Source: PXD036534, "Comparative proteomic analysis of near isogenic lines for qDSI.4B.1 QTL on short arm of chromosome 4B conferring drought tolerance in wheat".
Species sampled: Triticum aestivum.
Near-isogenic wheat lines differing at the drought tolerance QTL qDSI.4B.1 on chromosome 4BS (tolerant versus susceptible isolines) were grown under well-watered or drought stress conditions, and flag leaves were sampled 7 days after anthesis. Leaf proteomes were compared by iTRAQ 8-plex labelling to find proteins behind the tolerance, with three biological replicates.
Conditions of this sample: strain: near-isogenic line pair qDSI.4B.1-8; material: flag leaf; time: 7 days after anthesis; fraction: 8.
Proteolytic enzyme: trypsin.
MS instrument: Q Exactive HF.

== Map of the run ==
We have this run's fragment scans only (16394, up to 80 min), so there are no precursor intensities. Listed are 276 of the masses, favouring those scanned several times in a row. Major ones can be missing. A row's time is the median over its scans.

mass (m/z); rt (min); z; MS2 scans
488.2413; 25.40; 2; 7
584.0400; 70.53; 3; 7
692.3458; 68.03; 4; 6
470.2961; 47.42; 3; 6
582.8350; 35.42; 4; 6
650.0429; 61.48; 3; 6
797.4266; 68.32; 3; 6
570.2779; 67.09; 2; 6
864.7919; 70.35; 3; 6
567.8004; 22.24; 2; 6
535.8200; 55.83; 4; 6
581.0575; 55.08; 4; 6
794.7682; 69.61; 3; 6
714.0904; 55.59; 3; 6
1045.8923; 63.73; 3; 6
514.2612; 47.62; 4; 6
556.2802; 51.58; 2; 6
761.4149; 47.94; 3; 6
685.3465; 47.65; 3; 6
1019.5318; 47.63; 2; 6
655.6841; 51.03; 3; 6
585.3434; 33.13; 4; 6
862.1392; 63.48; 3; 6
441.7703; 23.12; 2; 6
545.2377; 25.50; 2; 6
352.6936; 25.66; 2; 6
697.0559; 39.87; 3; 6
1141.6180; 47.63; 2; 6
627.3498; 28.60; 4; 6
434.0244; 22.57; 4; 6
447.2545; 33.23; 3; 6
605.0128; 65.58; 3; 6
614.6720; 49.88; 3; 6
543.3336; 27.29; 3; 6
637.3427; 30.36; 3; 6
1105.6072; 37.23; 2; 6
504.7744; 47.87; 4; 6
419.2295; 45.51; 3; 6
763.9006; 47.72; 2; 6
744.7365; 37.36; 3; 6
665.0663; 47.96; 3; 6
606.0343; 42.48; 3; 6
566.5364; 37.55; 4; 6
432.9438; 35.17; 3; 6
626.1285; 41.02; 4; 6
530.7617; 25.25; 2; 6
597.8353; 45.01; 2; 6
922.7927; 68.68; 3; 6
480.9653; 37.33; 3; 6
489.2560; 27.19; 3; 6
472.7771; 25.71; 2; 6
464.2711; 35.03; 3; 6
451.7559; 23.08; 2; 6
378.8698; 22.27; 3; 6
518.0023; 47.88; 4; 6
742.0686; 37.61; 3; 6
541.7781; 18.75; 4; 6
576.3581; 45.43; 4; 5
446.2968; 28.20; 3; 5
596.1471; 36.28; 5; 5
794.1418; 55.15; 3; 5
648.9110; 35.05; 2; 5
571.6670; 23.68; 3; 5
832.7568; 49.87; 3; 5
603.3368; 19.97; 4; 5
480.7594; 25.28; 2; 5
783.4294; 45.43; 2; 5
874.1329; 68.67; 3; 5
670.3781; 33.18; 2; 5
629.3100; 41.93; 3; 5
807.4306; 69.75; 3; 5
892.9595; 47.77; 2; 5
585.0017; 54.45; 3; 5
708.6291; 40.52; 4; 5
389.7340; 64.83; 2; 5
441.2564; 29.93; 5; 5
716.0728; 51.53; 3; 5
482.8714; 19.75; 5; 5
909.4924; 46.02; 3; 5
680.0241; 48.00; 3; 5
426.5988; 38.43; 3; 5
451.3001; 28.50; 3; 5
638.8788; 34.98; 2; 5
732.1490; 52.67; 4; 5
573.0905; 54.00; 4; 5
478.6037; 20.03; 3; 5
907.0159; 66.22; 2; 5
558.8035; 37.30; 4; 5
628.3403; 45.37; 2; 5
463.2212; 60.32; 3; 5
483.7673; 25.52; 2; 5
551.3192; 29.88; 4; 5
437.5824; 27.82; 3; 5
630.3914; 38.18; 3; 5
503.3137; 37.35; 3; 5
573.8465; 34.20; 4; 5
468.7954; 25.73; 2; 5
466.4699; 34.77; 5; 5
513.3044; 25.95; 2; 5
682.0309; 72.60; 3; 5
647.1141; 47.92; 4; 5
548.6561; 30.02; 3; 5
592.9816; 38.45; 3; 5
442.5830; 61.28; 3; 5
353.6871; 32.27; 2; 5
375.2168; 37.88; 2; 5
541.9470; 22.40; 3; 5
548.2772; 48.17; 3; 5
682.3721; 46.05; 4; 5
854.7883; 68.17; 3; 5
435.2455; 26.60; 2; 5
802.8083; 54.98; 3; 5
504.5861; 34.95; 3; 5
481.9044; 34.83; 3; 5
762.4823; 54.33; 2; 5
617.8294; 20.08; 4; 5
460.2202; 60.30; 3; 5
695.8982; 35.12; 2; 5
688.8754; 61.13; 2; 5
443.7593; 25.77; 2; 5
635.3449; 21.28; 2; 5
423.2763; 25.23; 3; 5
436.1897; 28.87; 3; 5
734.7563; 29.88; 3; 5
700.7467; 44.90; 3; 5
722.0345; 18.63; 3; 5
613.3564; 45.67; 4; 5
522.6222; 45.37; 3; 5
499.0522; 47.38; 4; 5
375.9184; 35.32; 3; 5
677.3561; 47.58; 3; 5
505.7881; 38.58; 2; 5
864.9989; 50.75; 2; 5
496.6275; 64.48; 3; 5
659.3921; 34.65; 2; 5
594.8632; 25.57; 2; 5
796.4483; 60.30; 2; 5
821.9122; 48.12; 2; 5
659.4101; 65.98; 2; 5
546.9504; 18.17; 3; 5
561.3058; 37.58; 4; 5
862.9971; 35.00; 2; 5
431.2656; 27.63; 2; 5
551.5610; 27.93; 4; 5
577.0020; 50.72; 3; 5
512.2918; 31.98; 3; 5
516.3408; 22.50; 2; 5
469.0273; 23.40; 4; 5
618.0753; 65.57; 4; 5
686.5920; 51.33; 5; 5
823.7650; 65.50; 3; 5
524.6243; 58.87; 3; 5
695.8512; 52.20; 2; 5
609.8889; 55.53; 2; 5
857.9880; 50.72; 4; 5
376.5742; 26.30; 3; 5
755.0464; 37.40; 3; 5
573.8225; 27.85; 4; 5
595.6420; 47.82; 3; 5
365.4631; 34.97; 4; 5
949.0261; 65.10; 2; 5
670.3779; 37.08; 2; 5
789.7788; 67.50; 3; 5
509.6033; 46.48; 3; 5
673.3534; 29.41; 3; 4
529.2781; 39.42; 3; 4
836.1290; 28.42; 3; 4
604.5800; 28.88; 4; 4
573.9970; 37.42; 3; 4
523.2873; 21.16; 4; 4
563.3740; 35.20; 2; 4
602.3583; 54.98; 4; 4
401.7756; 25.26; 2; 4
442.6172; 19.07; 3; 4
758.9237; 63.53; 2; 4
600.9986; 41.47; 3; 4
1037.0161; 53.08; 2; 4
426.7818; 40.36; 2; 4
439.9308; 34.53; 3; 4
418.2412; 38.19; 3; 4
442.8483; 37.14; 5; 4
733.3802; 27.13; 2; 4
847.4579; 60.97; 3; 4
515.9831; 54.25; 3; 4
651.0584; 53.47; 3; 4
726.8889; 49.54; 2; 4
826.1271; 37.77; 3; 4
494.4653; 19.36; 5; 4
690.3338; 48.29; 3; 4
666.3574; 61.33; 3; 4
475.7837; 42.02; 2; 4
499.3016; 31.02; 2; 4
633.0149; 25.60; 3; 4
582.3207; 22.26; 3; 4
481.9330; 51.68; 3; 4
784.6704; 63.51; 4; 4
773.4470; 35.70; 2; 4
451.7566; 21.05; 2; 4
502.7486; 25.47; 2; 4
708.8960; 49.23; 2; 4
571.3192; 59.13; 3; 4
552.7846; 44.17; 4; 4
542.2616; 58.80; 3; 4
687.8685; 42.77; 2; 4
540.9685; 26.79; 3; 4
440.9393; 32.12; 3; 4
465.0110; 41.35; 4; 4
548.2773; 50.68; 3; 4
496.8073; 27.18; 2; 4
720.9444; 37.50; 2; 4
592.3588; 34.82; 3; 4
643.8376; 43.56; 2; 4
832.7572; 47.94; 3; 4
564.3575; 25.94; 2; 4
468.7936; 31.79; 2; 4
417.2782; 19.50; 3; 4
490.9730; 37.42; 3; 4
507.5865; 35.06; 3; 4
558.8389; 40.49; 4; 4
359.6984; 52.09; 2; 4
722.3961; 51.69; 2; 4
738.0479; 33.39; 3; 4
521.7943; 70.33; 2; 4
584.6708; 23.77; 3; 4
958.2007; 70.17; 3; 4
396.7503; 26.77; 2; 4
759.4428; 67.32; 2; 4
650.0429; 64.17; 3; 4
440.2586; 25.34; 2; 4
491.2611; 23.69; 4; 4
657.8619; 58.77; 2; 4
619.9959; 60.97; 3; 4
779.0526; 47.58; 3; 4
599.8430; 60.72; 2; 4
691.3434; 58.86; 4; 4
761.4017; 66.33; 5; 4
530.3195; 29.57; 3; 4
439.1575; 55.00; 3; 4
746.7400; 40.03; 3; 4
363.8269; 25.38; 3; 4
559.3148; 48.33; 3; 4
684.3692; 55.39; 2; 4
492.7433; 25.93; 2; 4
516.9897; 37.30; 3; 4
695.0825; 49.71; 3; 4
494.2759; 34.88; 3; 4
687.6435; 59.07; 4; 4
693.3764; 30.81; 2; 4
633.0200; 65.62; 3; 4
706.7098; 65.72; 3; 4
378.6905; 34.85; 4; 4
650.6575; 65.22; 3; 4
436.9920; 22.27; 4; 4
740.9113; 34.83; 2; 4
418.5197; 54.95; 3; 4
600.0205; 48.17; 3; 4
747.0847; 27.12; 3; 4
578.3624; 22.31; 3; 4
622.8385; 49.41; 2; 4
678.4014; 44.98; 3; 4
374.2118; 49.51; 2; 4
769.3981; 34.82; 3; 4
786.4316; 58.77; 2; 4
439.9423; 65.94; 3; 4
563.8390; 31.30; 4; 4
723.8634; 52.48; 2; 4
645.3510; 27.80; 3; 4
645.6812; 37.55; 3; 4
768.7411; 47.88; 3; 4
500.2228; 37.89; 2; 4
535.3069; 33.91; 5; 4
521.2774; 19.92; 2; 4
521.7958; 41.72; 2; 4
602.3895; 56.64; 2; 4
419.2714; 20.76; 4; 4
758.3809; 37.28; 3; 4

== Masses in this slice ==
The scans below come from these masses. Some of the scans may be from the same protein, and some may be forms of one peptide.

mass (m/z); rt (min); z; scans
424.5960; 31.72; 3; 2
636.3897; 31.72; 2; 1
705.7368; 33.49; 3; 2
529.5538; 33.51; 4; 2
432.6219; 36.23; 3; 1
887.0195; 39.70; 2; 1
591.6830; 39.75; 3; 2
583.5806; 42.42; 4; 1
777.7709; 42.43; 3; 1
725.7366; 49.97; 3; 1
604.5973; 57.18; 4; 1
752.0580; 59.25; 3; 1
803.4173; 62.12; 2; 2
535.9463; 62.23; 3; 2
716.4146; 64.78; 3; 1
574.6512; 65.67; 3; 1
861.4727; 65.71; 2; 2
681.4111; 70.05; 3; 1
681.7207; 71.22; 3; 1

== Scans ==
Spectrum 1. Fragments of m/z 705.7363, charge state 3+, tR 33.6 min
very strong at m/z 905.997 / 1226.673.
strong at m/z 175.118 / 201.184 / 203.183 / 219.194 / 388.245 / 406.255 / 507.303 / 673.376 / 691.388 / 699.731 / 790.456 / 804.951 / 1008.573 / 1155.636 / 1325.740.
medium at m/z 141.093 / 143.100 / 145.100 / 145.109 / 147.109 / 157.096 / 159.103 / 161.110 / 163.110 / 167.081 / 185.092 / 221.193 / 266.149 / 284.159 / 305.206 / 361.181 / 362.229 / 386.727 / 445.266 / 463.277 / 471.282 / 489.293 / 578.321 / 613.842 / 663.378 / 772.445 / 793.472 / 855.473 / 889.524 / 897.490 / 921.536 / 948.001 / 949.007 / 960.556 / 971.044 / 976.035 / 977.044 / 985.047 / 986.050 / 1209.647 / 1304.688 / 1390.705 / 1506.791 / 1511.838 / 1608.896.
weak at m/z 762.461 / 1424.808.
Peaks accounted for: {"175.12": "y1 +R", "361.18": "y3 +GE", "793.47": "y4 +K(itraq8)", "921.54": "y5 +Q", "1008.57": "y6 +S", "1155.64": "y7 +F", "578.32": "y7++", "1226.67": "y8 +A", "613.84": "y8++", "1325.74": "y9 +V", "663.38": "y9++", "1424.81": "y10 +V", "1511.84": "y11 +S", "1608.90": "y12 +P", "804.95": "y12++", "855.47": "y13++ +T", "406.26": "b1 +(itraq8)-T", "507.30": "b2 +T", "691.39": "b4 +PS", "790.46": "b5 +V", "889.52": "b6 +V", "960.56": "b7 +A", "971.04": "b13++", "1209.65": "y8-NH3", "489.29": "b2-H2O", "673.38": "b4-H2O", "772.45": "b5-H2O", "762.46": "a5", "699.73": "p-H2O+++", "157.10": "internal PS-CO", "167.08": "internal PS-H2O", "185.09": "internal PS", "266.15": "internal PSV-H2O", "284.16": "internal PSV"}
Best candidate: (itraq8)-TTPSVVAFSQK(itraq8)GER [0.99]
Protein: Heat shock 70 kDa protein, mitochondrial (LOC123070845, A0A9R1JV72)

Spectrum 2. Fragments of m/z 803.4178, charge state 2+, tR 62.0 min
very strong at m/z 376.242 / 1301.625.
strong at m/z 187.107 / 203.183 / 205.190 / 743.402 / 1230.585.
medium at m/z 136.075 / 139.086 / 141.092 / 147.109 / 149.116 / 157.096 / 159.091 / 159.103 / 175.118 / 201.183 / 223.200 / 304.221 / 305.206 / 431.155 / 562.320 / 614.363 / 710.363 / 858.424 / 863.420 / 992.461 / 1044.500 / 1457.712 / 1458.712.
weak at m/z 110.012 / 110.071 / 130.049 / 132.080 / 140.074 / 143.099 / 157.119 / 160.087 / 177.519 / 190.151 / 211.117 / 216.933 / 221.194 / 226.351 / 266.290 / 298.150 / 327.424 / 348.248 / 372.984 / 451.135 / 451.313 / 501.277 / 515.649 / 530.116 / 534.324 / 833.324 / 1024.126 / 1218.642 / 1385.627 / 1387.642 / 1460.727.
Peaks accounted for: {"187.11": "y2 +PA", "501.28": "y5 +SAR", "614.36": "y6 +I", "743.40": "y7 +E", "858.42": "y8 +D", "1044.50": "y9 +W", "1230.59": "y10 +W", "376.24": "b1 +(itraq8)-A", "562.32": "b2 +W", "863.42": "b4 +WD", "992.46": "b5 +E", "710.36": "b9++", "348.25": "a1", "534.32": "a2", "431.16": "internal WDE", "159.09": "imm. W"}
Best candidate: (itraq8)-AWWDEISARPA [0.99]
Protein: glutathione transferase (CFC21_043828, A0A9R1JWY0)

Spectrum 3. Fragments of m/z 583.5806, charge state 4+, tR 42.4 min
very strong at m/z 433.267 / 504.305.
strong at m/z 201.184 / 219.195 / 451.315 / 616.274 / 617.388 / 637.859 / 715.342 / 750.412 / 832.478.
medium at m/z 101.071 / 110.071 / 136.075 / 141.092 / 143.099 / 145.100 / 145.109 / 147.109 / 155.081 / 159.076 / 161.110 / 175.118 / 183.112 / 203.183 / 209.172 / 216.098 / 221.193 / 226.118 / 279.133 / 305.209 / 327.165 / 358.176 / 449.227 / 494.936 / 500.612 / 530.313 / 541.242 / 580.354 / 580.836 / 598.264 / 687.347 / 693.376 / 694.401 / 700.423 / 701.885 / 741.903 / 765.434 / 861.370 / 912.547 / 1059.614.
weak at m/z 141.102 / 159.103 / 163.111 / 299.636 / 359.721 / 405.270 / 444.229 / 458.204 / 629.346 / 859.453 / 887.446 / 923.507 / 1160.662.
Peaks accounted for: {"175.12": "y1 +R", "912.55": "y5", "1059.61": "y6 +F", "530.31": "y6++", "1160.66": "y7 +T", "580.84": "y7++", "637.86": "y8++ +N", "701.89": "y9++ +Q", "750.41": "y10++ +P", "500.61": "y10+++", "433.27": "b1 +(itraq8)-Q", "504.31": "b2 +A", "617.39": "b3 +I", "832.48": "b5 +TN", "629.35": "y8-NH3++", "693.38": "y9-NH3++", "741.90": "y10-NH3++", "700.42": "b4-H2O", "405.27": "a1", "101.07": "imm. Q", "305.21": "intact tag"}
Best candidate: (itraq8)-QAITNPQNTFFGTK(itraq8)R [0.99]
Protein: Heat shock 70 kDa protein, mitochondrial (LOC123070845, A0A9R1JV72)

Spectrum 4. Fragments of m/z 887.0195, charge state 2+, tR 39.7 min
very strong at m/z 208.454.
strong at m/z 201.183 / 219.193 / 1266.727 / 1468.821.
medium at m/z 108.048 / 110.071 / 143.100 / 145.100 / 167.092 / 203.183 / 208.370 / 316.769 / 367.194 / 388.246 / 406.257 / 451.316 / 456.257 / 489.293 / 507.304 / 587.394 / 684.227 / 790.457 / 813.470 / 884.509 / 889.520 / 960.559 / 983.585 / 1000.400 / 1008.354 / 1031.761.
Relative to scan 1, the neutral mass is about 342.16 Da lighter. The peaks in common include that scan's b1, b2, b5, b6 and b7. Moved by the same mass: that scan's y4 to 451.32 (y1 here), y7 to 813.47 (y4 here), y8 to 884.51 (y5 here), y12 to 1266.73 (y9 here).
Peaks accounted for: {"451.32": "y1 +K(itraq8)", "813.47": "y4 +FSQ", "884.51": "y5 +A", "1266.73": "y9", "406.26": "b1 +(itraq8)-T", "507.30": "b2 +T", "790.46": "b5 +PSV", "889.52": "b6 +V", "960.56": "b7 +A", "489.29": "b2-H2O"}
Best candidate: (itraq8)-TTPSVVAFSQK(itraq8) [0.99]
Protein: Heat shock 70 kDa protein, mitochondrial (LOC123070845, A0A9R1JV72)

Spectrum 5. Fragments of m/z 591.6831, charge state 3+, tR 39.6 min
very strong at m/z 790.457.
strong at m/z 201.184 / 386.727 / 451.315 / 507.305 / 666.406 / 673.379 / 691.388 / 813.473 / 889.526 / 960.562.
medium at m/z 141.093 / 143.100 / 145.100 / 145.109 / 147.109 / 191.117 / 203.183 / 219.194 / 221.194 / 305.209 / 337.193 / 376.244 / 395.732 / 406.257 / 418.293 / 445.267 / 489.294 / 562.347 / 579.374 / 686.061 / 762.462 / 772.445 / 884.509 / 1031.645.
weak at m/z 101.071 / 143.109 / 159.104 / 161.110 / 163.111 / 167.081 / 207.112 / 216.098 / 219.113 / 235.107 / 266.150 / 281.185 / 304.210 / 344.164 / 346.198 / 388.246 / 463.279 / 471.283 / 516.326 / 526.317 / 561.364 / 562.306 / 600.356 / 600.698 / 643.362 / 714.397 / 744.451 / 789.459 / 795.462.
The same neutral mass as scan 4, in a different charge state and at about the same time. Shared peaks include scan 4's b1, b2, b5, b6, b7, y1, y4 and y5.
Peaks accounted for: {"451.32": "y1 +K(itraq8)", "579.37": "y2 +Q", "666.41": "y3 +S", "813.47": "y4 +F", "884.51": "y5 +A", "406.26": "b1 +(itraq8)-T", "507.31": "b2 +T", "691.39": "b4 +PS", "790.46": "b5 +V", "889.53": "b6 +V", "960.56": "b7 +A", "561.36": "y2-H2O", "562.35": "y2-NH3", "795.46": "y4-H2O", "489.29": "b2-H2O", "673.38": "b4-H2O", "772.45": "b5-H2O", "762.46": "a5", "191.12": "internal AF-CO", "207.11": "internal FS-CO", "216.10": "internal SQ", "219.11": "internal AF", "235.11": "internal FS", "101.07": "imm. Q", "305.21": "intact tag"}
Best candidate: (itraq8)-TTPSVVAFSQK(itraq8) [0.99]
Protein: Heat shock 70 kDa protein, mitochondrial (LOC123070845, A0A9R1JV72)

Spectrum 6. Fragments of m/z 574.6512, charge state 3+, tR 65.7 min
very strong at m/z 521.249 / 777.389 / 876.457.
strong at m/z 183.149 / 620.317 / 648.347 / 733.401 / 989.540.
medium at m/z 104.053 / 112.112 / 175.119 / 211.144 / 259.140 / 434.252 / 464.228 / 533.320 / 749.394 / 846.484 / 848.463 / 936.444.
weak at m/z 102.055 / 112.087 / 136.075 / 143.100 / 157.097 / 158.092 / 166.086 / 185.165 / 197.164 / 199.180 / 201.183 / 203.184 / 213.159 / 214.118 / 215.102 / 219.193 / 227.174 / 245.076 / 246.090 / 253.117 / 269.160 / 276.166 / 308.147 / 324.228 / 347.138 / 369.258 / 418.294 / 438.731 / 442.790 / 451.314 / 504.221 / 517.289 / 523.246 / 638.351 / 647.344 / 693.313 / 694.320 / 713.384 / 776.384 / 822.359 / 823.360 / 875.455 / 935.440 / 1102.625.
Peaks accounted for: {"175.12": "y1 +R", "276.17": "y2 +T", "464.23": "y4 +GM", "521.25": "y5 +G", "620.32": "y6 +V", "733.40": "y7 +L", "846.48": "y8 +L", "434.25": "b1 +(itraq8)-E", "533.32": "b2 +V", "648.35": "b3 +D", "777.39": "b4 +E", "876.46": "b5 +V", "989.54": "b6 +L", "1102.63": "b7 +L", "158.09": "y1-NH3", "259.14": "y2-NH3", "504.22": "y5-NH3", "749.39": "a4", "848.46": "a5", "157.10": "internal VG", "185.17": "internal VL-CO", "199.18": "internal LL-CO", "213.16": "internal VL", "214.12": "internal VGG", "215.10": "internal VD", "227.17": "internal LL", "245.08": "internal DE", "246.09": "internal GGM", "347.14": "internal GGMT", "102.06": "imm. E", "104.05": "imm. M", "112.09": "imm. R-NH3"}
Best candidate: (itraq8)-EVDEVLLVGGMTR [0.99]
Protein: Heat shock 70 kDa protein, mitochondrial (LOC123070845, A0A9R1JV72)

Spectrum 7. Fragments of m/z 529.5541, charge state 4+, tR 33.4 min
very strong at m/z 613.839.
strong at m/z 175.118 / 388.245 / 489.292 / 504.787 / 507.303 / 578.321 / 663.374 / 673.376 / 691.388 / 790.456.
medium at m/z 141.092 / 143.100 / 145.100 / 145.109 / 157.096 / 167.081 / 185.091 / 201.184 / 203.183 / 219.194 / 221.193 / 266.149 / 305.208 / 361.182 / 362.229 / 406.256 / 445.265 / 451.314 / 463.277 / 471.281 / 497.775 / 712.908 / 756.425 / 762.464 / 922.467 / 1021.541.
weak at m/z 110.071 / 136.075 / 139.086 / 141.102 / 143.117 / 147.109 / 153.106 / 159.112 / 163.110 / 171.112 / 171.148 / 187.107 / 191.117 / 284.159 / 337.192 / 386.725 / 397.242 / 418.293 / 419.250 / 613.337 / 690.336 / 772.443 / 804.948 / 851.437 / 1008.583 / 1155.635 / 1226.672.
Same neutral mass as scan 1, at another charge and at about the same time. Recurring here: scan 1's y1, y3, y7, y7++, y8, y8++, y9++ and y12++.
Peaks accounted for: {"175.12": "y1 +R", "361.18": "y3 +GE", "397.24": "y4++ +K(itraq8)", "504.79": "y6++ +SQ", "1155.64": "y7 +F", "578.32": "y7++", "1226.67": "y8 +A", "613.84": "y8++", "663.37": "y9++ +V", "712.91": "y10++ +V", "756.43": "y11++ +S", "804.95": "y12++ +P", "406.26": "b1 +(itraq8)-T", "507.30": "b2 +T", "691.39": "b4 +PS", "790.46": "b5 +V", "489.29": "b2-H2O", "673.38": "b4-H2O", "772.44": "b5-H2O", "762.46": "a5", "143.12": "internal VA-CO", "157.10": "internal PS-CO", "159.11": "internal SV-CO", "167.08": "internal PS-H2O", "171.11": "internal VA", "185.09": "internal PS", "187.11": "internal SV", "266.15": "internal PSV-H2O", "284.16": "internal PSV", "305.21": "intact tag"}
Best candidate: (itraq8)-TTPSVVAFSQK(itraq8)GER [0.99]
Protein: Heat shock 70 kDa protein, mitochondrial (LOC123070845, A0A9R1JV72)

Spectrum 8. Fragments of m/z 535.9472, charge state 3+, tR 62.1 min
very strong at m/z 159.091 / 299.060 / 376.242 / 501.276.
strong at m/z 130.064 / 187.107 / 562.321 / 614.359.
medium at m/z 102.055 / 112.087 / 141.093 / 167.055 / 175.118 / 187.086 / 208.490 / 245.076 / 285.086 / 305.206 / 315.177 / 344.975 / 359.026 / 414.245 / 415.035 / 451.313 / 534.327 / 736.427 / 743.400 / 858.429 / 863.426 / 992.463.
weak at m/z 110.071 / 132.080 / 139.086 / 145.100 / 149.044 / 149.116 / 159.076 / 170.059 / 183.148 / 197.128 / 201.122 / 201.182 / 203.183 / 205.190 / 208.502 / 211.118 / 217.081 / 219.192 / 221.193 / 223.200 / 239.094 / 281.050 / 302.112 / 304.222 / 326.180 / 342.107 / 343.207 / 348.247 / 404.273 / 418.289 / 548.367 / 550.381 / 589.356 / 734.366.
Same neutral mass as scan 2, in a different charge state and at about the same time. Recurring here: that scan's b2, b4, b5, y2, y5, y6, y7 and y8.
Peaks accounted for: {"187.11": "y2 +PA", "343.21": "y3 +R", "414.25": "y4 +A", "501.28": "y5 +S", "614.36": "y6 +I", "743.40": "y7 +E", "858.43": "y8 +D", "376.24": "b1 +(itraq8)-A", "562.32": "b2 +W", "863.43": "b4 +WD", "992.46": "b5 +E", "326.18": "y3-NH3", "348.25": "a1", "534.33": "a2", "159.08": "internal SA", "201.12": "internal IS", "217.08": "internal DE-CO", "245.08": "internal DE", "302.11": "internal WD", "315.18": "internal SAR", "102.06": "imm. E", "112.09": "imm. R-NH3", "159.09": "imm. W"}
Best candidate: (itraq8)-AWWDEISARPA [0.99]
Protein: glutathione transferase (CFC21_043828, A0A9R1JWY0)

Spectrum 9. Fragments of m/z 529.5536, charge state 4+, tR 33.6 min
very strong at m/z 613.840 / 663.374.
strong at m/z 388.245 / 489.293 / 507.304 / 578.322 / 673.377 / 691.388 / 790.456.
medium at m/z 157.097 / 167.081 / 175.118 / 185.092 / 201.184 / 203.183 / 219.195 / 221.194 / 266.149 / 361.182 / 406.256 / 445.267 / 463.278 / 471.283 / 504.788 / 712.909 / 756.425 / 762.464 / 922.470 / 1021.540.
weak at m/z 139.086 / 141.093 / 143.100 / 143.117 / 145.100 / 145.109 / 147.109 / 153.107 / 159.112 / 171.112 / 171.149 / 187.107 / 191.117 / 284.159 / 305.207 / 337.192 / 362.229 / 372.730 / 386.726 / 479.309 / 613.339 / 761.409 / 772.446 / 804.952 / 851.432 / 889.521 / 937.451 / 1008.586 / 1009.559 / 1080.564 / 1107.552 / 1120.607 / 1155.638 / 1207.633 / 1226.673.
The same neutral mass as scan 1, in a different charge state and at about the same time. The peaks in common include scan 1's y1, y3, y7, y7++, y8, y8++, y9++ and y12++.
Peaks accounted for: {"175.12": "y1 +R", "361.18": "y3 +GE", "504.79": "y6++ +SQK(itraq8)", "1155.64": "y7 +F", "578.32": "y7++", "1226.67": "y8 +A", "613.84": "y8++", "663.37": "y9++ +V", "712.91": "y10++ +V", "756.43": "y11++ +S", "804.95": "y12++ +P", "406.26": "b1 +(itraq8)-T", "507.30": "b2 +T", "691.39": "b4 +PS", "790.46": "b5 +V", "889.52": "b6 +V", "489.29": "b2-H2O", "673.38": "b4-H2O", "772.45": "b5-H2O", "479.31": "a2", "762.46": "a5", "143.12": "internal VA-CO", "157.10": "internal PS-CO", "159.11": "internal SV-CO", "167.08": "internal PS-H2O", "171.11": "internal VA", "185.09": "internal PS", "187.11": "internal SV", "266.15": "internal PSV-H2O", "284.16": "internal PSV"}
Best candidate: (itraq8)-TTPSVVAFSQK(itraq8)GER [0.99]
Protein: Heat shock 70 kDa protein, mitochondrial (LOC123070845, A0A9R1JV72)

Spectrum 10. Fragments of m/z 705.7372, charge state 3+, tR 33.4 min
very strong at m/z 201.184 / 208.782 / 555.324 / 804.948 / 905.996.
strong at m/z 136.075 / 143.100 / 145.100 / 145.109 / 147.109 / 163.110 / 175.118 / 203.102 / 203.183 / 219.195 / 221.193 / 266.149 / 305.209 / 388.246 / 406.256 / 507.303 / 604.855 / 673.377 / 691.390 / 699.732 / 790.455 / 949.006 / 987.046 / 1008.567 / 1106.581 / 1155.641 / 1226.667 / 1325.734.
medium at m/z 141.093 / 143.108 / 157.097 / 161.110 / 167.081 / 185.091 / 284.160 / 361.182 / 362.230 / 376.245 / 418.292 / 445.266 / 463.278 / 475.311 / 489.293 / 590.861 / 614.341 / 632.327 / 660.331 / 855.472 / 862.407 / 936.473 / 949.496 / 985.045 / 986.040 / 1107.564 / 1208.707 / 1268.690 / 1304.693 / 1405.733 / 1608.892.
Same neutral mass as scan 7, at another charge and at about the same time. The peaks in common include that scan's b2, b4, b5, y1, y3, y7, y8 and y12++.
Peaks accounted for: {"175.12": "y1 +R", "361.18": "y3 +GE", "1008.57": "y6 +SQK(itraq8)", "1155.64": "y7 +F", "1226.67": "y8 +A", "1325.73": "y9 +V", "1608.89": "y12 +PSV", "804.95": "y12++", "855.47": "y13++ +T", "406.26": "b1 +(itraq8)-T", "507.30": "b2 +T", "691.39": "b4 +PS", "790.46": "b5 +V", "489.29": "b2-H2O", "673.38": "b4-H2O", "1304.69": "b10-H2O", "699.73": "p-H2O+++", "266.15": "internal PSV-H2O", "284.16": "internal PSV", "305.21": "intact tag"}
Best candidate: (itraq8)-TTPSVVAFSQK(itraq8)GER [0.99]
Protein: Heat shock 70 kDa protein, mitochondrial (LOC123070845, A0A9R1JV72)

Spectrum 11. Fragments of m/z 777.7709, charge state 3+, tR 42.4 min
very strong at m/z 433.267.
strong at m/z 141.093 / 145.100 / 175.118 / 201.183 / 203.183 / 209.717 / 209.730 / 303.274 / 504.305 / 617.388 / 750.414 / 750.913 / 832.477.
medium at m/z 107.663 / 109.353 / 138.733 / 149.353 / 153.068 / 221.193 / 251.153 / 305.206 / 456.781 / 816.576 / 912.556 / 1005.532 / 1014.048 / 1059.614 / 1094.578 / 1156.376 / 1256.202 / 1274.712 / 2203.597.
Same neutral mass as scan 3, at another charge and at about the same time. The peaks in common include scan 3's b1, b2, b3, b5, y1, y5, y6 and y10++.
Peaks accounted for: {"175.12": "y1 +R", "912.56": "y5", "456.78": "y5++", "1059.61": "y6 +F", "1274.71": "y8 +NT", "750.41": "y10++ +PQ", "433.27": "b1 +(itraq8)-Q", "504.31": "b2 +A", "617.39": "b3 +I", "832.48": "b5 +TN", "750.91": "y10++ 13C"}
Best candidate: (itraq8)-QAITNPQNTFFGTK(itraq8)R [0.99]
Protein: Heat shock 70 kDa protein, mitochondrial (LOC123070845, A0A9R1JV72)

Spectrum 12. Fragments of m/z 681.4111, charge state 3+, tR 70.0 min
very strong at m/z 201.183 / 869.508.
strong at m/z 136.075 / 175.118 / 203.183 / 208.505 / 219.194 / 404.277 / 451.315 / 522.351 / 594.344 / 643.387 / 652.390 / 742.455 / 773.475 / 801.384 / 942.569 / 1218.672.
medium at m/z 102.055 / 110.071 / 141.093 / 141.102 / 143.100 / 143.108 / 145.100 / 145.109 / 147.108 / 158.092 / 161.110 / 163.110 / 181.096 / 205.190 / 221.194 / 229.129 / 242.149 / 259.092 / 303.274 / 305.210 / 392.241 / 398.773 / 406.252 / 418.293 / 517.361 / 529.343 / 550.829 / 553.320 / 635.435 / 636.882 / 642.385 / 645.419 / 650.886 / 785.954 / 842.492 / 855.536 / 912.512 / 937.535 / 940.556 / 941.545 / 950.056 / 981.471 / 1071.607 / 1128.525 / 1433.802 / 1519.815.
Peaks accounted for: {"175.12": "y1 +R", "529.34": "y5", "643.39": "y6 +N", "742.46": "y7 +V", "855.54": "y8 +L", "942.57": "y9 +S", "1071.61": "y10 +E", "1218.67": "y11 +F", "392.24": "b1 +(itraq8)-S", "550.83": "b4++ +K(itraq8)FE", "594.34": "b5++ +S", "650.89": "b6++ +L", "785.95": "b9++ +VNG", "842.49": "b10++ +L", "158.09": "y1-NH3", "229.13": "y2-NH3", "102.06": "imm. E", "305.21": "intact tag"}
Best candidate: (itraq8)-SK(itraq8)FESLVNGLIAR [0.99]
Protein: Heat shock 70 kDa protein, mitochondrial (LOC123070845, A0A9R1JV72)

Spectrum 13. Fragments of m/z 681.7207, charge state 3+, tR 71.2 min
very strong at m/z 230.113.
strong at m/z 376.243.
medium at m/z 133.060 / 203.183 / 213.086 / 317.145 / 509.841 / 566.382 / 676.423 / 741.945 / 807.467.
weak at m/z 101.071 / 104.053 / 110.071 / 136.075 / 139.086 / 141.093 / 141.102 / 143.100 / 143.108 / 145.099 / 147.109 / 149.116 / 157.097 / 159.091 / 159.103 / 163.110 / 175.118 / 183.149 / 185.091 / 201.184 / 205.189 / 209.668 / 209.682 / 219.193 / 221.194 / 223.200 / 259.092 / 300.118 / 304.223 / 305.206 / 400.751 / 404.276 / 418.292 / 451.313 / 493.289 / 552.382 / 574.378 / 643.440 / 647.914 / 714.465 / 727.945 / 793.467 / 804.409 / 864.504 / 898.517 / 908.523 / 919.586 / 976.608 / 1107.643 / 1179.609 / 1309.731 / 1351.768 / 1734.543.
Peaks accounted for: {"133.06": "y1 +N", "230.11": "y2 +P", "317.15": "y3 +S", "376.24": "b1 +(itraq8)-A", "509.84": "b4++ +PIK(itraq8)", "566.38": "b5++ +L", "647.91": "b6++ +Y", "676.42": "b7++ +G", "741.95": "b8++ +M", "807.47": "b9++ +M", "213.09": "y2-NH3", "300.12": "y3-NH3", "898.52": "b11-H2O++", "157.10": "internal SP-CO", "185.09": "internal SP", "643.44": "internal PIK(itraq8)", "919.59": "internal PIK(itraq8)LY", "976.61": "internal PIK(itraq8)LYG", "104.05": "imm. M", "136.08": "imm. Y"}
Best candidate: (itraq8)-APIK(itraq8)LYGMMLSPN [0.99]
Protein: glutathione transferase (CFC21_043828, A0A9R1JWY0)

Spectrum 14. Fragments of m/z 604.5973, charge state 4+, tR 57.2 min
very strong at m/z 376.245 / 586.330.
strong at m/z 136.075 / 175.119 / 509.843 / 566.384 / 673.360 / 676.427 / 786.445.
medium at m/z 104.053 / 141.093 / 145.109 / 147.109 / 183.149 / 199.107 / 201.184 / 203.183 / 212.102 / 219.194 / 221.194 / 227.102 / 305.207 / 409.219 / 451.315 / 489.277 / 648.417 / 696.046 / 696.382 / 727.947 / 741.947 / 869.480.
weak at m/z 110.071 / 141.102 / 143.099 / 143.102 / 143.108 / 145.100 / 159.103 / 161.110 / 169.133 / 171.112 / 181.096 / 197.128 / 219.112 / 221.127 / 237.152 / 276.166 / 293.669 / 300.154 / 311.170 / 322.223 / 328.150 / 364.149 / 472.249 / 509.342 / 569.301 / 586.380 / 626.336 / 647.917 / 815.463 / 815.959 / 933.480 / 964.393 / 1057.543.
Against scan 13, the neutral mass is about 372.22 Da heavier. Shared peaks include that scan's b1, b4++, b5++, b6++, b7++ and b8++.
Peaks accounted for: {"175.12": "y1 +R", "276.17": "y2 +T", "489.28": "y4 +NV", "586.33": "y5 +P", "293.67": "y5++", "673.36": "y6 +S", "786.45": "y7 +L", "933.48": "y8 +M(ox)", "376.25": "b1 +(itraq8)-A", "586.38": "b3 +PI", "509.84": "b4++ +K(itraq8)", "566.38": "b5++ +L", "647.92": "b6++ +Y", "676.43": "b7++ +G", "741.95": "b8++ +M", "815.46": "b9++ +M(ox)", "472.25": "y4-NH3", "569.30": "y5-NH3", "869.48": "y8-CH4SO", "1057.54": "y10-CH4SO", "212.10": "internal PN", "311.17": "internal PNV", "104.05": "imm. M", "136.08": "imm. Y", "648.42": "b6++ 13C", "815.96": "b9++ 13C"}
Best candidate: (itraq8)-APIK(itraq8)LYGMM(ox)LSPNVTR [0.98]
Protein: glutathione transferase (CFC21_043828, A0A9R1JWY0)

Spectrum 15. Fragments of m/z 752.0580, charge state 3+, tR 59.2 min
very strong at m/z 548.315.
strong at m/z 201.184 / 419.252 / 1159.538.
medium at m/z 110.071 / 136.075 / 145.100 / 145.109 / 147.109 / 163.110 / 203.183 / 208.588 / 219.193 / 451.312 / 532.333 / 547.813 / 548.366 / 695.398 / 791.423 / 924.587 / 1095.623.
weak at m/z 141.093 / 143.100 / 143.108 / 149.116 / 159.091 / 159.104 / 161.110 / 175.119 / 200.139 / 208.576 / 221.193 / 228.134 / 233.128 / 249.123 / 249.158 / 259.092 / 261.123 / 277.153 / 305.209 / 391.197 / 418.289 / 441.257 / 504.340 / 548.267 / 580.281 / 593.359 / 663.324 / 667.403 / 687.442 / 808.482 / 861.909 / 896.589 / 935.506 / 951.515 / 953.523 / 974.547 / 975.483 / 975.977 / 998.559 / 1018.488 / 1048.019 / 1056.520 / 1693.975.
Peaks accounted for: {"451.31": "y1 +K(itraq8)", "548.37": "y2 +P", "998.56": "y5 +YMR", "1095.62": "y6 +P", "548.32": "y6++", "861.91": "y11++", "419.25": "b1 +(itraq8)-N", "532.33": "b2 +L", "695.40": "b3 +Y", "808.48": "b4 +L", "1159.54": "b7 +SC(mmts)D", "687.44": "y3-NH3", "504.34": "a2", "667.40": "a3", "233.13": "internal PY-CO", "249.16": "internal LY-CO", "261.12": "internal PY", "277.15": "internal LY", "136.08": "imm. Y", "305.21": "intact tag"}
Best candidate: (itraq8)-NLYLSC(mmts)DPYMRPK(itraq8) [0.99]
Protein: Enoyl reductase (ER) domain-containing protein (LOC123077248, A0A3B6GQY5)

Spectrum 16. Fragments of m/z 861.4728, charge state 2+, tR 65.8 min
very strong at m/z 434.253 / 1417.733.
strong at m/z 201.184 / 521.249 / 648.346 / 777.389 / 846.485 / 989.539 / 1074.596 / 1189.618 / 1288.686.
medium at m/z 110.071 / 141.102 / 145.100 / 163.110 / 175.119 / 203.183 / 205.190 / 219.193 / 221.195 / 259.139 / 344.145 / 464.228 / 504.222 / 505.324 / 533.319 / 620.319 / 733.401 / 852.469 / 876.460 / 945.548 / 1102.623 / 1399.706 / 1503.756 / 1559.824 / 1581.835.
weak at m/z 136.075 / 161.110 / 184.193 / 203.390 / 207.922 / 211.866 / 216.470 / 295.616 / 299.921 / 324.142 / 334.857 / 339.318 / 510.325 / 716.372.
Same neutral mass as scan 6, at another charge and at about the same time. Shared peaks include scan 6's b6, b7, y1, y4, y5, y6, y7 and y8.
Peaks accounted for: {"175.12": "y1 +R", "464.23": "y4 +GMT", "521.25": "y5 +G", "620.32": "y6 +V", "733.40": "y7 +L", "846.49": "y8 +L", "945.55": "y9 +V", "1074.60": "y10 +E", "1189.62": "y11 +D", "1288.69": "y12 +V", "434.25": "b1 +(itraq8)-E", "533.32": "b2 +V", "648.35": "b3 +D", "777.39": "b4 +E", "876.46": "b5 +V", "989.54": "b6 +L", "1102.62": "b7 +L", "259.14": "y2-NH3", "504.22": "y5-NH3", "716.37": "y7-NH3", "505.32": "a2", "852.47": "p-H2O++", "344.15": "internal VDE"}
Best candidate: (itraq8)-EVDEVLLVGGMTR [0.99]
Protein: Heat shock 70 kDa protein, mitochondrial (LOC123070845, A0A9R1JV72)

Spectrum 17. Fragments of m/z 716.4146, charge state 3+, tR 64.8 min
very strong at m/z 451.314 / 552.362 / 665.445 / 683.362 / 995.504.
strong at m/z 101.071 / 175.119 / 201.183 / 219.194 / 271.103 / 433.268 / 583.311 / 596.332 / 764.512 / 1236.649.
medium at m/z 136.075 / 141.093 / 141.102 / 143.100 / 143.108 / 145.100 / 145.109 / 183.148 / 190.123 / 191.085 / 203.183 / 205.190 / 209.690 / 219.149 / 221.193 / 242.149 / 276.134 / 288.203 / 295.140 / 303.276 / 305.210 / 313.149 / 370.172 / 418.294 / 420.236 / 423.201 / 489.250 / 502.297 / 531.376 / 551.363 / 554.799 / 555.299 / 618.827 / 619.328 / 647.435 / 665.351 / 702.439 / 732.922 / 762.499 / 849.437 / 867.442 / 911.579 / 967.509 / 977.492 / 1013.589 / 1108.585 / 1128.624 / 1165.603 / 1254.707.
Peaks accounted for: {"451.31": "y1 +K(itraq8)", "552.36": "y2 +T", "665.45": "y3 +L", "764.51": "y4 +V", "911.58": "y5 +F", "433.27": "b1 +(itraq8)-Q", "596.33": "b2 +Y", "683.36": "b3 +S", "867.44": "b5 +PS", "995.50": "b6 +Q", "1108.59": "b7 +I", "1165.60": "b8 +G", "1236.65": "b9 +A", "647.44": "y3-H2O", "665.35": "b3-H2O", "849.44": "b5-H2O", "977.49": "b6-H2O", "967.51": "a6", "242.15": "internal QI", "276.13": "internal GAF", "295.14": "internal PSQ-H2O", "313.15": "internal PSQ", "101.07": "imm. Q", "136.08": "imm. Y", "305.21": "intact tag"}
Best candidate: (itraq8)-QYSPSQIGAFVLTK(itraq8) [0.99]
Protein: Heat shock 70 kDa protein, mitochondrial (LOC123070845, A0A9R1JV72)

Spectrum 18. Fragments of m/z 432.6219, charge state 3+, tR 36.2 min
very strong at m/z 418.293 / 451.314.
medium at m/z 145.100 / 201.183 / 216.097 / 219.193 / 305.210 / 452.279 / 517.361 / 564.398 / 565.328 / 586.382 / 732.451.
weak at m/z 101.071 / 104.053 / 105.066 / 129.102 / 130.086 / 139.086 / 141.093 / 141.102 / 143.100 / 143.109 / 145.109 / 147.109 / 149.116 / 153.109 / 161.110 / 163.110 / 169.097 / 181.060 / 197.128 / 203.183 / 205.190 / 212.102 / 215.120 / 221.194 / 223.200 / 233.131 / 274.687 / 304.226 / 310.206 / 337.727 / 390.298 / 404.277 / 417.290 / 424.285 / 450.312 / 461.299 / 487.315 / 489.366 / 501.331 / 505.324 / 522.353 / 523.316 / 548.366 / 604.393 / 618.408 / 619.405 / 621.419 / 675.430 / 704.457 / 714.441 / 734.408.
Peaks accounted for: {"451.31": "y1 +K(itraq8)", "522.35": "y2 +A", "619.41": "y3 +P", "310.21": "y3++", "418.29": "b1 +(itraq8)-L", "517.36": "b2 +V", "675.43": "b4 +GT", "505.32": "y2-NH3", "390.30": "a1", "489.37": "a2", "305.21": "intact tag"}
Best candidate: (itraq8)-LVGTPAK(itraq8) with an M+2 precursor [0.65]; (itraq8)-SLVAGLK(itraq8) [0.15]
Protein: Heat shock 70 kDa protein, mitochondrial (LOC123070845, A0A9R1JV72), if the peptide is right

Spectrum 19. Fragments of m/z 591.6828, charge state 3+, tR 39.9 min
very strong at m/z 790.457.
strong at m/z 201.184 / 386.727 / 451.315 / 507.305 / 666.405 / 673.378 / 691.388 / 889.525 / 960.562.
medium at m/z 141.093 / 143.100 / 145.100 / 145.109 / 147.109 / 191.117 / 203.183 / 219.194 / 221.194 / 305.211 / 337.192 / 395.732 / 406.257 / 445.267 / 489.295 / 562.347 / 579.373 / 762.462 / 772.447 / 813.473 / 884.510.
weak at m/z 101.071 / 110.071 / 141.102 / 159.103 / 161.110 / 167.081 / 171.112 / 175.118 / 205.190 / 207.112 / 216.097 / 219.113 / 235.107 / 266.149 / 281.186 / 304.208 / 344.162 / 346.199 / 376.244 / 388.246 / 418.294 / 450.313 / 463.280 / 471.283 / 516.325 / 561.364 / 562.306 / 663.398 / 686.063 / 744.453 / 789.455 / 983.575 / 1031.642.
The same precursor as scan 5 and at about the same time. Recurring here: that scan's b5, b6, b7, y1, y2, y3, y4 and y5.
Peaks accounted for: {"451.32": "y1 +K(itraq8)", "579.37": "y2 +Q", "666.41": "y3 +S", "813.47": "y4 +F", "884.51": "y5 +A", "983.58": "y6 +V", "406.26": "b1 +(itraq8)-T", "507.31": "b2 +T", "691.39": "b4 +PS", "790.46": "b5 +V", "889.53": "b6 +V", "960.56": "b7 +A", "561.36": "y2-H2O", "562.35": "y2-NH3", "489.30": "b2-H2O", "673.38": "b4-H2O", "772.45": "b5-H2O", "663.40": "a4", "762.46": "a5", "171.11": "internal VA", "191.12": "internal AF-CO", "207.11": "internal FS-CO", "216.10": "internal SQ", "219.11": "internal AF", "235.11": "internal FS", "101.07": "imm. Q", "305.21": "intact tag"}
Best candidate: (itraq8)-TTPSVVAFSQK(itraq8) [0.99]
Protein: Heat shock 70 kDa protein, mitochondrial (LOC123070845, A0A9R1JV72)

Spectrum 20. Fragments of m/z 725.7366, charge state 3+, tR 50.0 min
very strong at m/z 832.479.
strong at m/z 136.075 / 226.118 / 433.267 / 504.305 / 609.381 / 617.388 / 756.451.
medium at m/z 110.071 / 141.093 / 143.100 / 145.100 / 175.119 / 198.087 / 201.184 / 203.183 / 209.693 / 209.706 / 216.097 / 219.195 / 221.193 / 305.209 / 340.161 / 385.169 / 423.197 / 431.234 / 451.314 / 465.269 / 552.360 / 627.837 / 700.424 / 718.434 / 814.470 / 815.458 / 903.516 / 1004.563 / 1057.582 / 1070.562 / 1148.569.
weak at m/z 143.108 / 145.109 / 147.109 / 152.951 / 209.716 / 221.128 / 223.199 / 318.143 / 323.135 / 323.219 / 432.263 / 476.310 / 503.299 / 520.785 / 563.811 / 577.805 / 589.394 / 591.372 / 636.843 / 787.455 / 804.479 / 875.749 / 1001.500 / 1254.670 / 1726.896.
Against scan 11, the neutral mass is about 156.10 Da lighter. Recurring here: scan 11's b1, b2, b3 and b5. Moved by the same mass: that scan's y5 to 756.45 (y4 here), y6 to 903.52 (y5 here).
Peaks accounted for: {"451.31": "y1 +K(itraq8)", "552.36": "y2 +T", "609.38": "y3 +G", "756.45": "y4 +F", "903.52": "y5 +F", "1004.56": "y6 +T", "433.27": "b1 +(itraq8)-Q", "504.31": "b2 +A", "617.39": "b3 +I", "718.43": "b4 +T", "832.48": "b5 +N", "1057.58": "b7 +PQ", "591.37": "y3-H2O", "700.42": "b4-H2O", "814.47": "b5-H2O", "815.46": "b5-NH3", "1254.67": "b9-H2O", "476.31": "a2", "589.39": "a3", "804.48": "a5", "198.09": "internal TN-H2O", "216.10": "internal TN", "226.12": "internal PQ", "340.16": "internal NPQ", "305.21": "intact tag"}
Best candidate: (itraq8)-QAITNPQNTFFGTK(itraq8) [0.99]
Protein: Heat shock 70 kDa protein, mitochondrial (LOC123070845, A0A9R1JV72)

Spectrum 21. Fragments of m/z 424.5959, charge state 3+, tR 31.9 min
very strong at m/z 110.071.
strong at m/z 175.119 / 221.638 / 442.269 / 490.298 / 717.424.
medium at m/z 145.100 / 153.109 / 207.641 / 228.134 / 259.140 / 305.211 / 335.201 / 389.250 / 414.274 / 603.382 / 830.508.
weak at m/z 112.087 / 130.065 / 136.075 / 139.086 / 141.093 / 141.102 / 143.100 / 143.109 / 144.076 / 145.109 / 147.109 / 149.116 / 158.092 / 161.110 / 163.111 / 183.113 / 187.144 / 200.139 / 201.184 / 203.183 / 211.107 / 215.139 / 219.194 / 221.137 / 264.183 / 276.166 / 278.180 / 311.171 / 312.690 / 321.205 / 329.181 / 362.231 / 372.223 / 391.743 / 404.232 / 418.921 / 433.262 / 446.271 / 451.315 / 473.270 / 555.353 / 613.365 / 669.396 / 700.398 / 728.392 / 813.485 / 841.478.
Peaks accounted for: {"175.12": "y1 +R", "276.17": "y2 +T", "389.25": "y3 +L", "490.30": "y4 +T", "603.38": "y5 +I", "717.42": "y6 +N", "830.51": "y7 +L", "442.27": "b1 +(itraq8)-H", "221.64": "b1++", "555.35": "b2 +L", "278.18": "b2++", "669.40": "b3 +N", "335.20": "b3++", "391.74": "b4++ +I", "158.09": "y1-NH3", "259.14": "y2-NH3", "372.22": "y3-NH3", "473.27": "y4-NH3", "700.40": "y6-NH3", "813.49": "y7-NH3", "433.26": "b5-H2O++", "414.27": "a1", "418.92": "p-NH3+++", "187.14": "internal IT-CO", "200.14": "internal LN-CO", "215.14": "internal IT", "228.13": "internal LN", "311.17": "internal NIT-H2O", "329.18": "internal NIT", "110.07": "imm. H", "112.09": "imm. R-NH3", "305.21": "intact tag"}
Best candidate: (itraq8)-HLNITLTR [0.99]
Protein: Heat shock 70 kDa protein, mitochondrial (LOC123070845, A0A9R1JV72)

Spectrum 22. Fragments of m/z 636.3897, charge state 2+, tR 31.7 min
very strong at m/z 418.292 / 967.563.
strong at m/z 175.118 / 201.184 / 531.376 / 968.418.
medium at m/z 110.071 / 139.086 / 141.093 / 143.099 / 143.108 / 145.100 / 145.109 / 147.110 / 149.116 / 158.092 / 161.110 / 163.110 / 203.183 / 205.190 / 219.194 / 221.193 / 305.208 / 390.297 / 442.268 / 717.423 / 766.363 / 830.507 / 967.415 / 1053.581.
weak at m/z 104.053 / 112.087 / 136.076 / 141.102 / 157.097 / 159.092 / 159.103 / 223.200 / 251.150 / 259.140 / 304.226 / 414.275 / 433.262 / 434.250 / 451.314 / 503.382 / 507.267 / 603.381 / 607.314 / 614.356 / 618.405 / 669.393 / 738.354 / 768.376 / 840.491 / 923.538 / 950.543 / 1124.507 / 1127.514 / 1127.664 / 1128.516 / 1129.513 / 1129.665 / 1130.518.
The same neutral mass as scan 21, in a different charge state and at about the same time. The peaks in common include that scan's b1, b3, y1, y5, y6 and y7.
Peaks accounted for: {"175.12": "y1 +R", "603.38": "y5", "717.42": "y6 +N", "830.51": "y7 +L", "442.27": "b1 +(itraq8)-H", "669.39": "b3 +LN", "158.09": "y1-NH3", "259.14": "y2-NH3", "433.26": "b5-H2O++", "414.28": "a1", "110.07": "imm. H", "112.09": "imm. R-NH3"}
Best candidate: (itraq8)-HLNITLTR [0.98]
Protein: Heat shock 70 kDa protein, mitochondrial (LOC123070845, A0A9R1JV72)

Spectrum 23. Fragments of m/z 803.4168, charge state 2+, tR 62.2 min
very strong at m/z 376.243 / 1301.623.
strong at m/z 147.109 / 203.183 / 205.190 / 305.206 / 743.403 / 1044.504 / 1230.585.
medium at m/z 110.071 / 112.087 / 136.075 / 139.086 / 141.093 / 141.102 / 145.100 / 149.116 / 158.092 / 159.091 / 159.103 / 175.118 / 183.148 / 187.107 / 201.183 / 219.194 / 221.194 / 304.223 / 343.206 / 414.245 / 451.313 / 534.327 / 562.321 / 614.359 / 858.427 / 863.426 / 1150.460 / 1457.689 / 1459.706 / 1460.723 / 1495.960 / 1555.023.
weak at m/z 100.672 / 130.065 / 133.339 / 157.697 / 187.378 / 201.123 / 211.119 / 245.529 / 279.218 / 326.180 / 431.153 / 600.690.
Same neutral mass as scan 8, at another charge and at about the same time. The peaks in common include that scan's b2, b4, y2, y3, y4, y6, y7 and y8.
Peaks accounted for: {"187.11": "y2 +PA", "343.21": "y3 +R", "414.25": "y4 +A", "614.36": "y6 +IS", "743.40": "y7 +E", "858.43": "y8 +D", "1044.50": "y9 +W", "1230.59": "y10 +W", "376.24": "b1 +(itraq8)-A", "562.32": "b2 +W", "863.43": "b4 +WD", "326.18": "y3-NH3", "534.33": "a2", "431.15": "internal WDE", "112.09": "imm. R-NH3", "159.09": "imm. W"}
Best candidate: (itraq8)-AWWDEISARPA [0.99]
Protein: glutathione transferase (CFC21_043828, A0A9R1JWY0)

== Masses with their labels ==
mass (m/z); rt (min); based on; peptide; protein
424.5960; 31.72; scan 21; (itraq8)-HLNITLTR; Heat shock 70 kDa protein, mitochondrial (A0A9R1JV72)
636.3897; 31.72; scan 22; (itraq8)-HLNITLTR; Heat shock 70 kDa protein, mitochondrial (A0A9R1JV72)
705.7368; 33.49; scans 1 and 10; (itraq8)-TTPSVVAFSQK(itraq8)GER; Heat shock 70 kDa protein, mitochondrial (A0A9R1JV72)
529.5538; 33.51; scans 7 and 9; (itraq8)-TTPSVVAFSQK(itraq8)GER; Heat shock 70 kDa protein, mitochondrial (A0A9R1JV72)
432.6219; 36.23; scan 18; (itraq8)-LVGTPAK(itraq8) with an M+2 precursor (uncertain); Heat shock 70 kDa protein, mitochondrial (A0A9R1JV72), if the peptide is right
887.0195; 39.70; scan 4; (itraq8)-TTPSVVAFSQK(itraq8); Heat shock 70 kDa protein, mitochondrial (A0A9R1JV72)
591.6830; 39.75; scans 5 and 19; (itraq8)-TTPSVVAFSQK(itraq8); Heat shock 70 kDa protein, mitochondrial (A0A9R1JV72)
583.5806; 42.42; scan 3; (itraq8)-QAITNPQNTFFGTK(itraq8)R; Heat shock 70 kDa protein, mitochondrial (A0A9R1JV72)
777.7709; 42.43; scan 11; (itraq8)-QAITNPQNTFFGTK(itraq8)R; Heat shock 70 kDa protein, mitochondrial (A0A9R1JV72)
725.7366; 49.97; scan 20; (itraq8)-QAITNPQNTFFGTK(itraq8); Heat shock 70 kDa protein, mitochondrial (A0A9R1JV72)
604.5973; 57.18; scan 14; (itraq8)-APIK(itraq8)LYGMM(ox)LSPNVTR; glutathione transferase (A0A9R1JWY0)
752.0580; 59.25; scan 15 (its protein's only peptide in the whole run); (itraq8)-NLYLSC(mmts)DPYMRPK(itraq8); Enoyl reductase (ER) domain-containing protein (A0A3B6GQY5) (rests on one peptide)
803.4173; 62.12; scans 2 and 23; (itraq8)-AWWDEISARPA; glutathione transferase (A0A9R1JWY0)
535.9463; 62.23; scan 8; (itraq8)-AWWDEISARPA; glutathione transferase (A0A9R1JWY0)
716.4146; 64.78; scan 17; (itraq8)-QYSPSQIGAFVLTK(itraq8); Heat shock 70 kDa protein, mitochondrial (A0A9R1JV72)
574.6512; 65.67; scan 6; (itraq8)-EVDEVLLVGGMTR; Heat shock 70 kDa protein, mitochondrial (A0A9R1JV72)
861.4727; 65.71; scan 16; (itraq8)-EVDEVLLVGGMTR; Heat shock 70 kDa protein, mitochondrial (A0A9R1JV72)
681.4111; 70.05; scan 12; (itraq8)-SK(itraq8)FESLVNGLIAR; Heat shock 70 kDa protein, mitochondrial (A0A9R1JV72)
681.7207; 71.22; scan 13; (itraq8)-APIK(itraq8)LYGMMLSPN; glutathione transferase (A0A9R1JWY0)

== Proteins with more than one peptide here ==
- Scans 1, 3, 4, 5, 6, 7, 9, 10, 11, 12, 16, 17, 19, 20, 21 and 22: 8 peptides of Heat shock 70 kDa protein, mitochondrial (LOC123070845, A0A9R1JV72). These scans cover residues 85-98, 107-121, 160-173, 340-360 and 378-390 of its 684 residues. Scan 18 may belong here too.
- Scans 2, 8, 13, 14 and 23: 3 peptides of glutathione transferase (CFC21_043828, A0A9R1JWY0). These scans cover residues 2-17 and 205-215 of its 229 residues.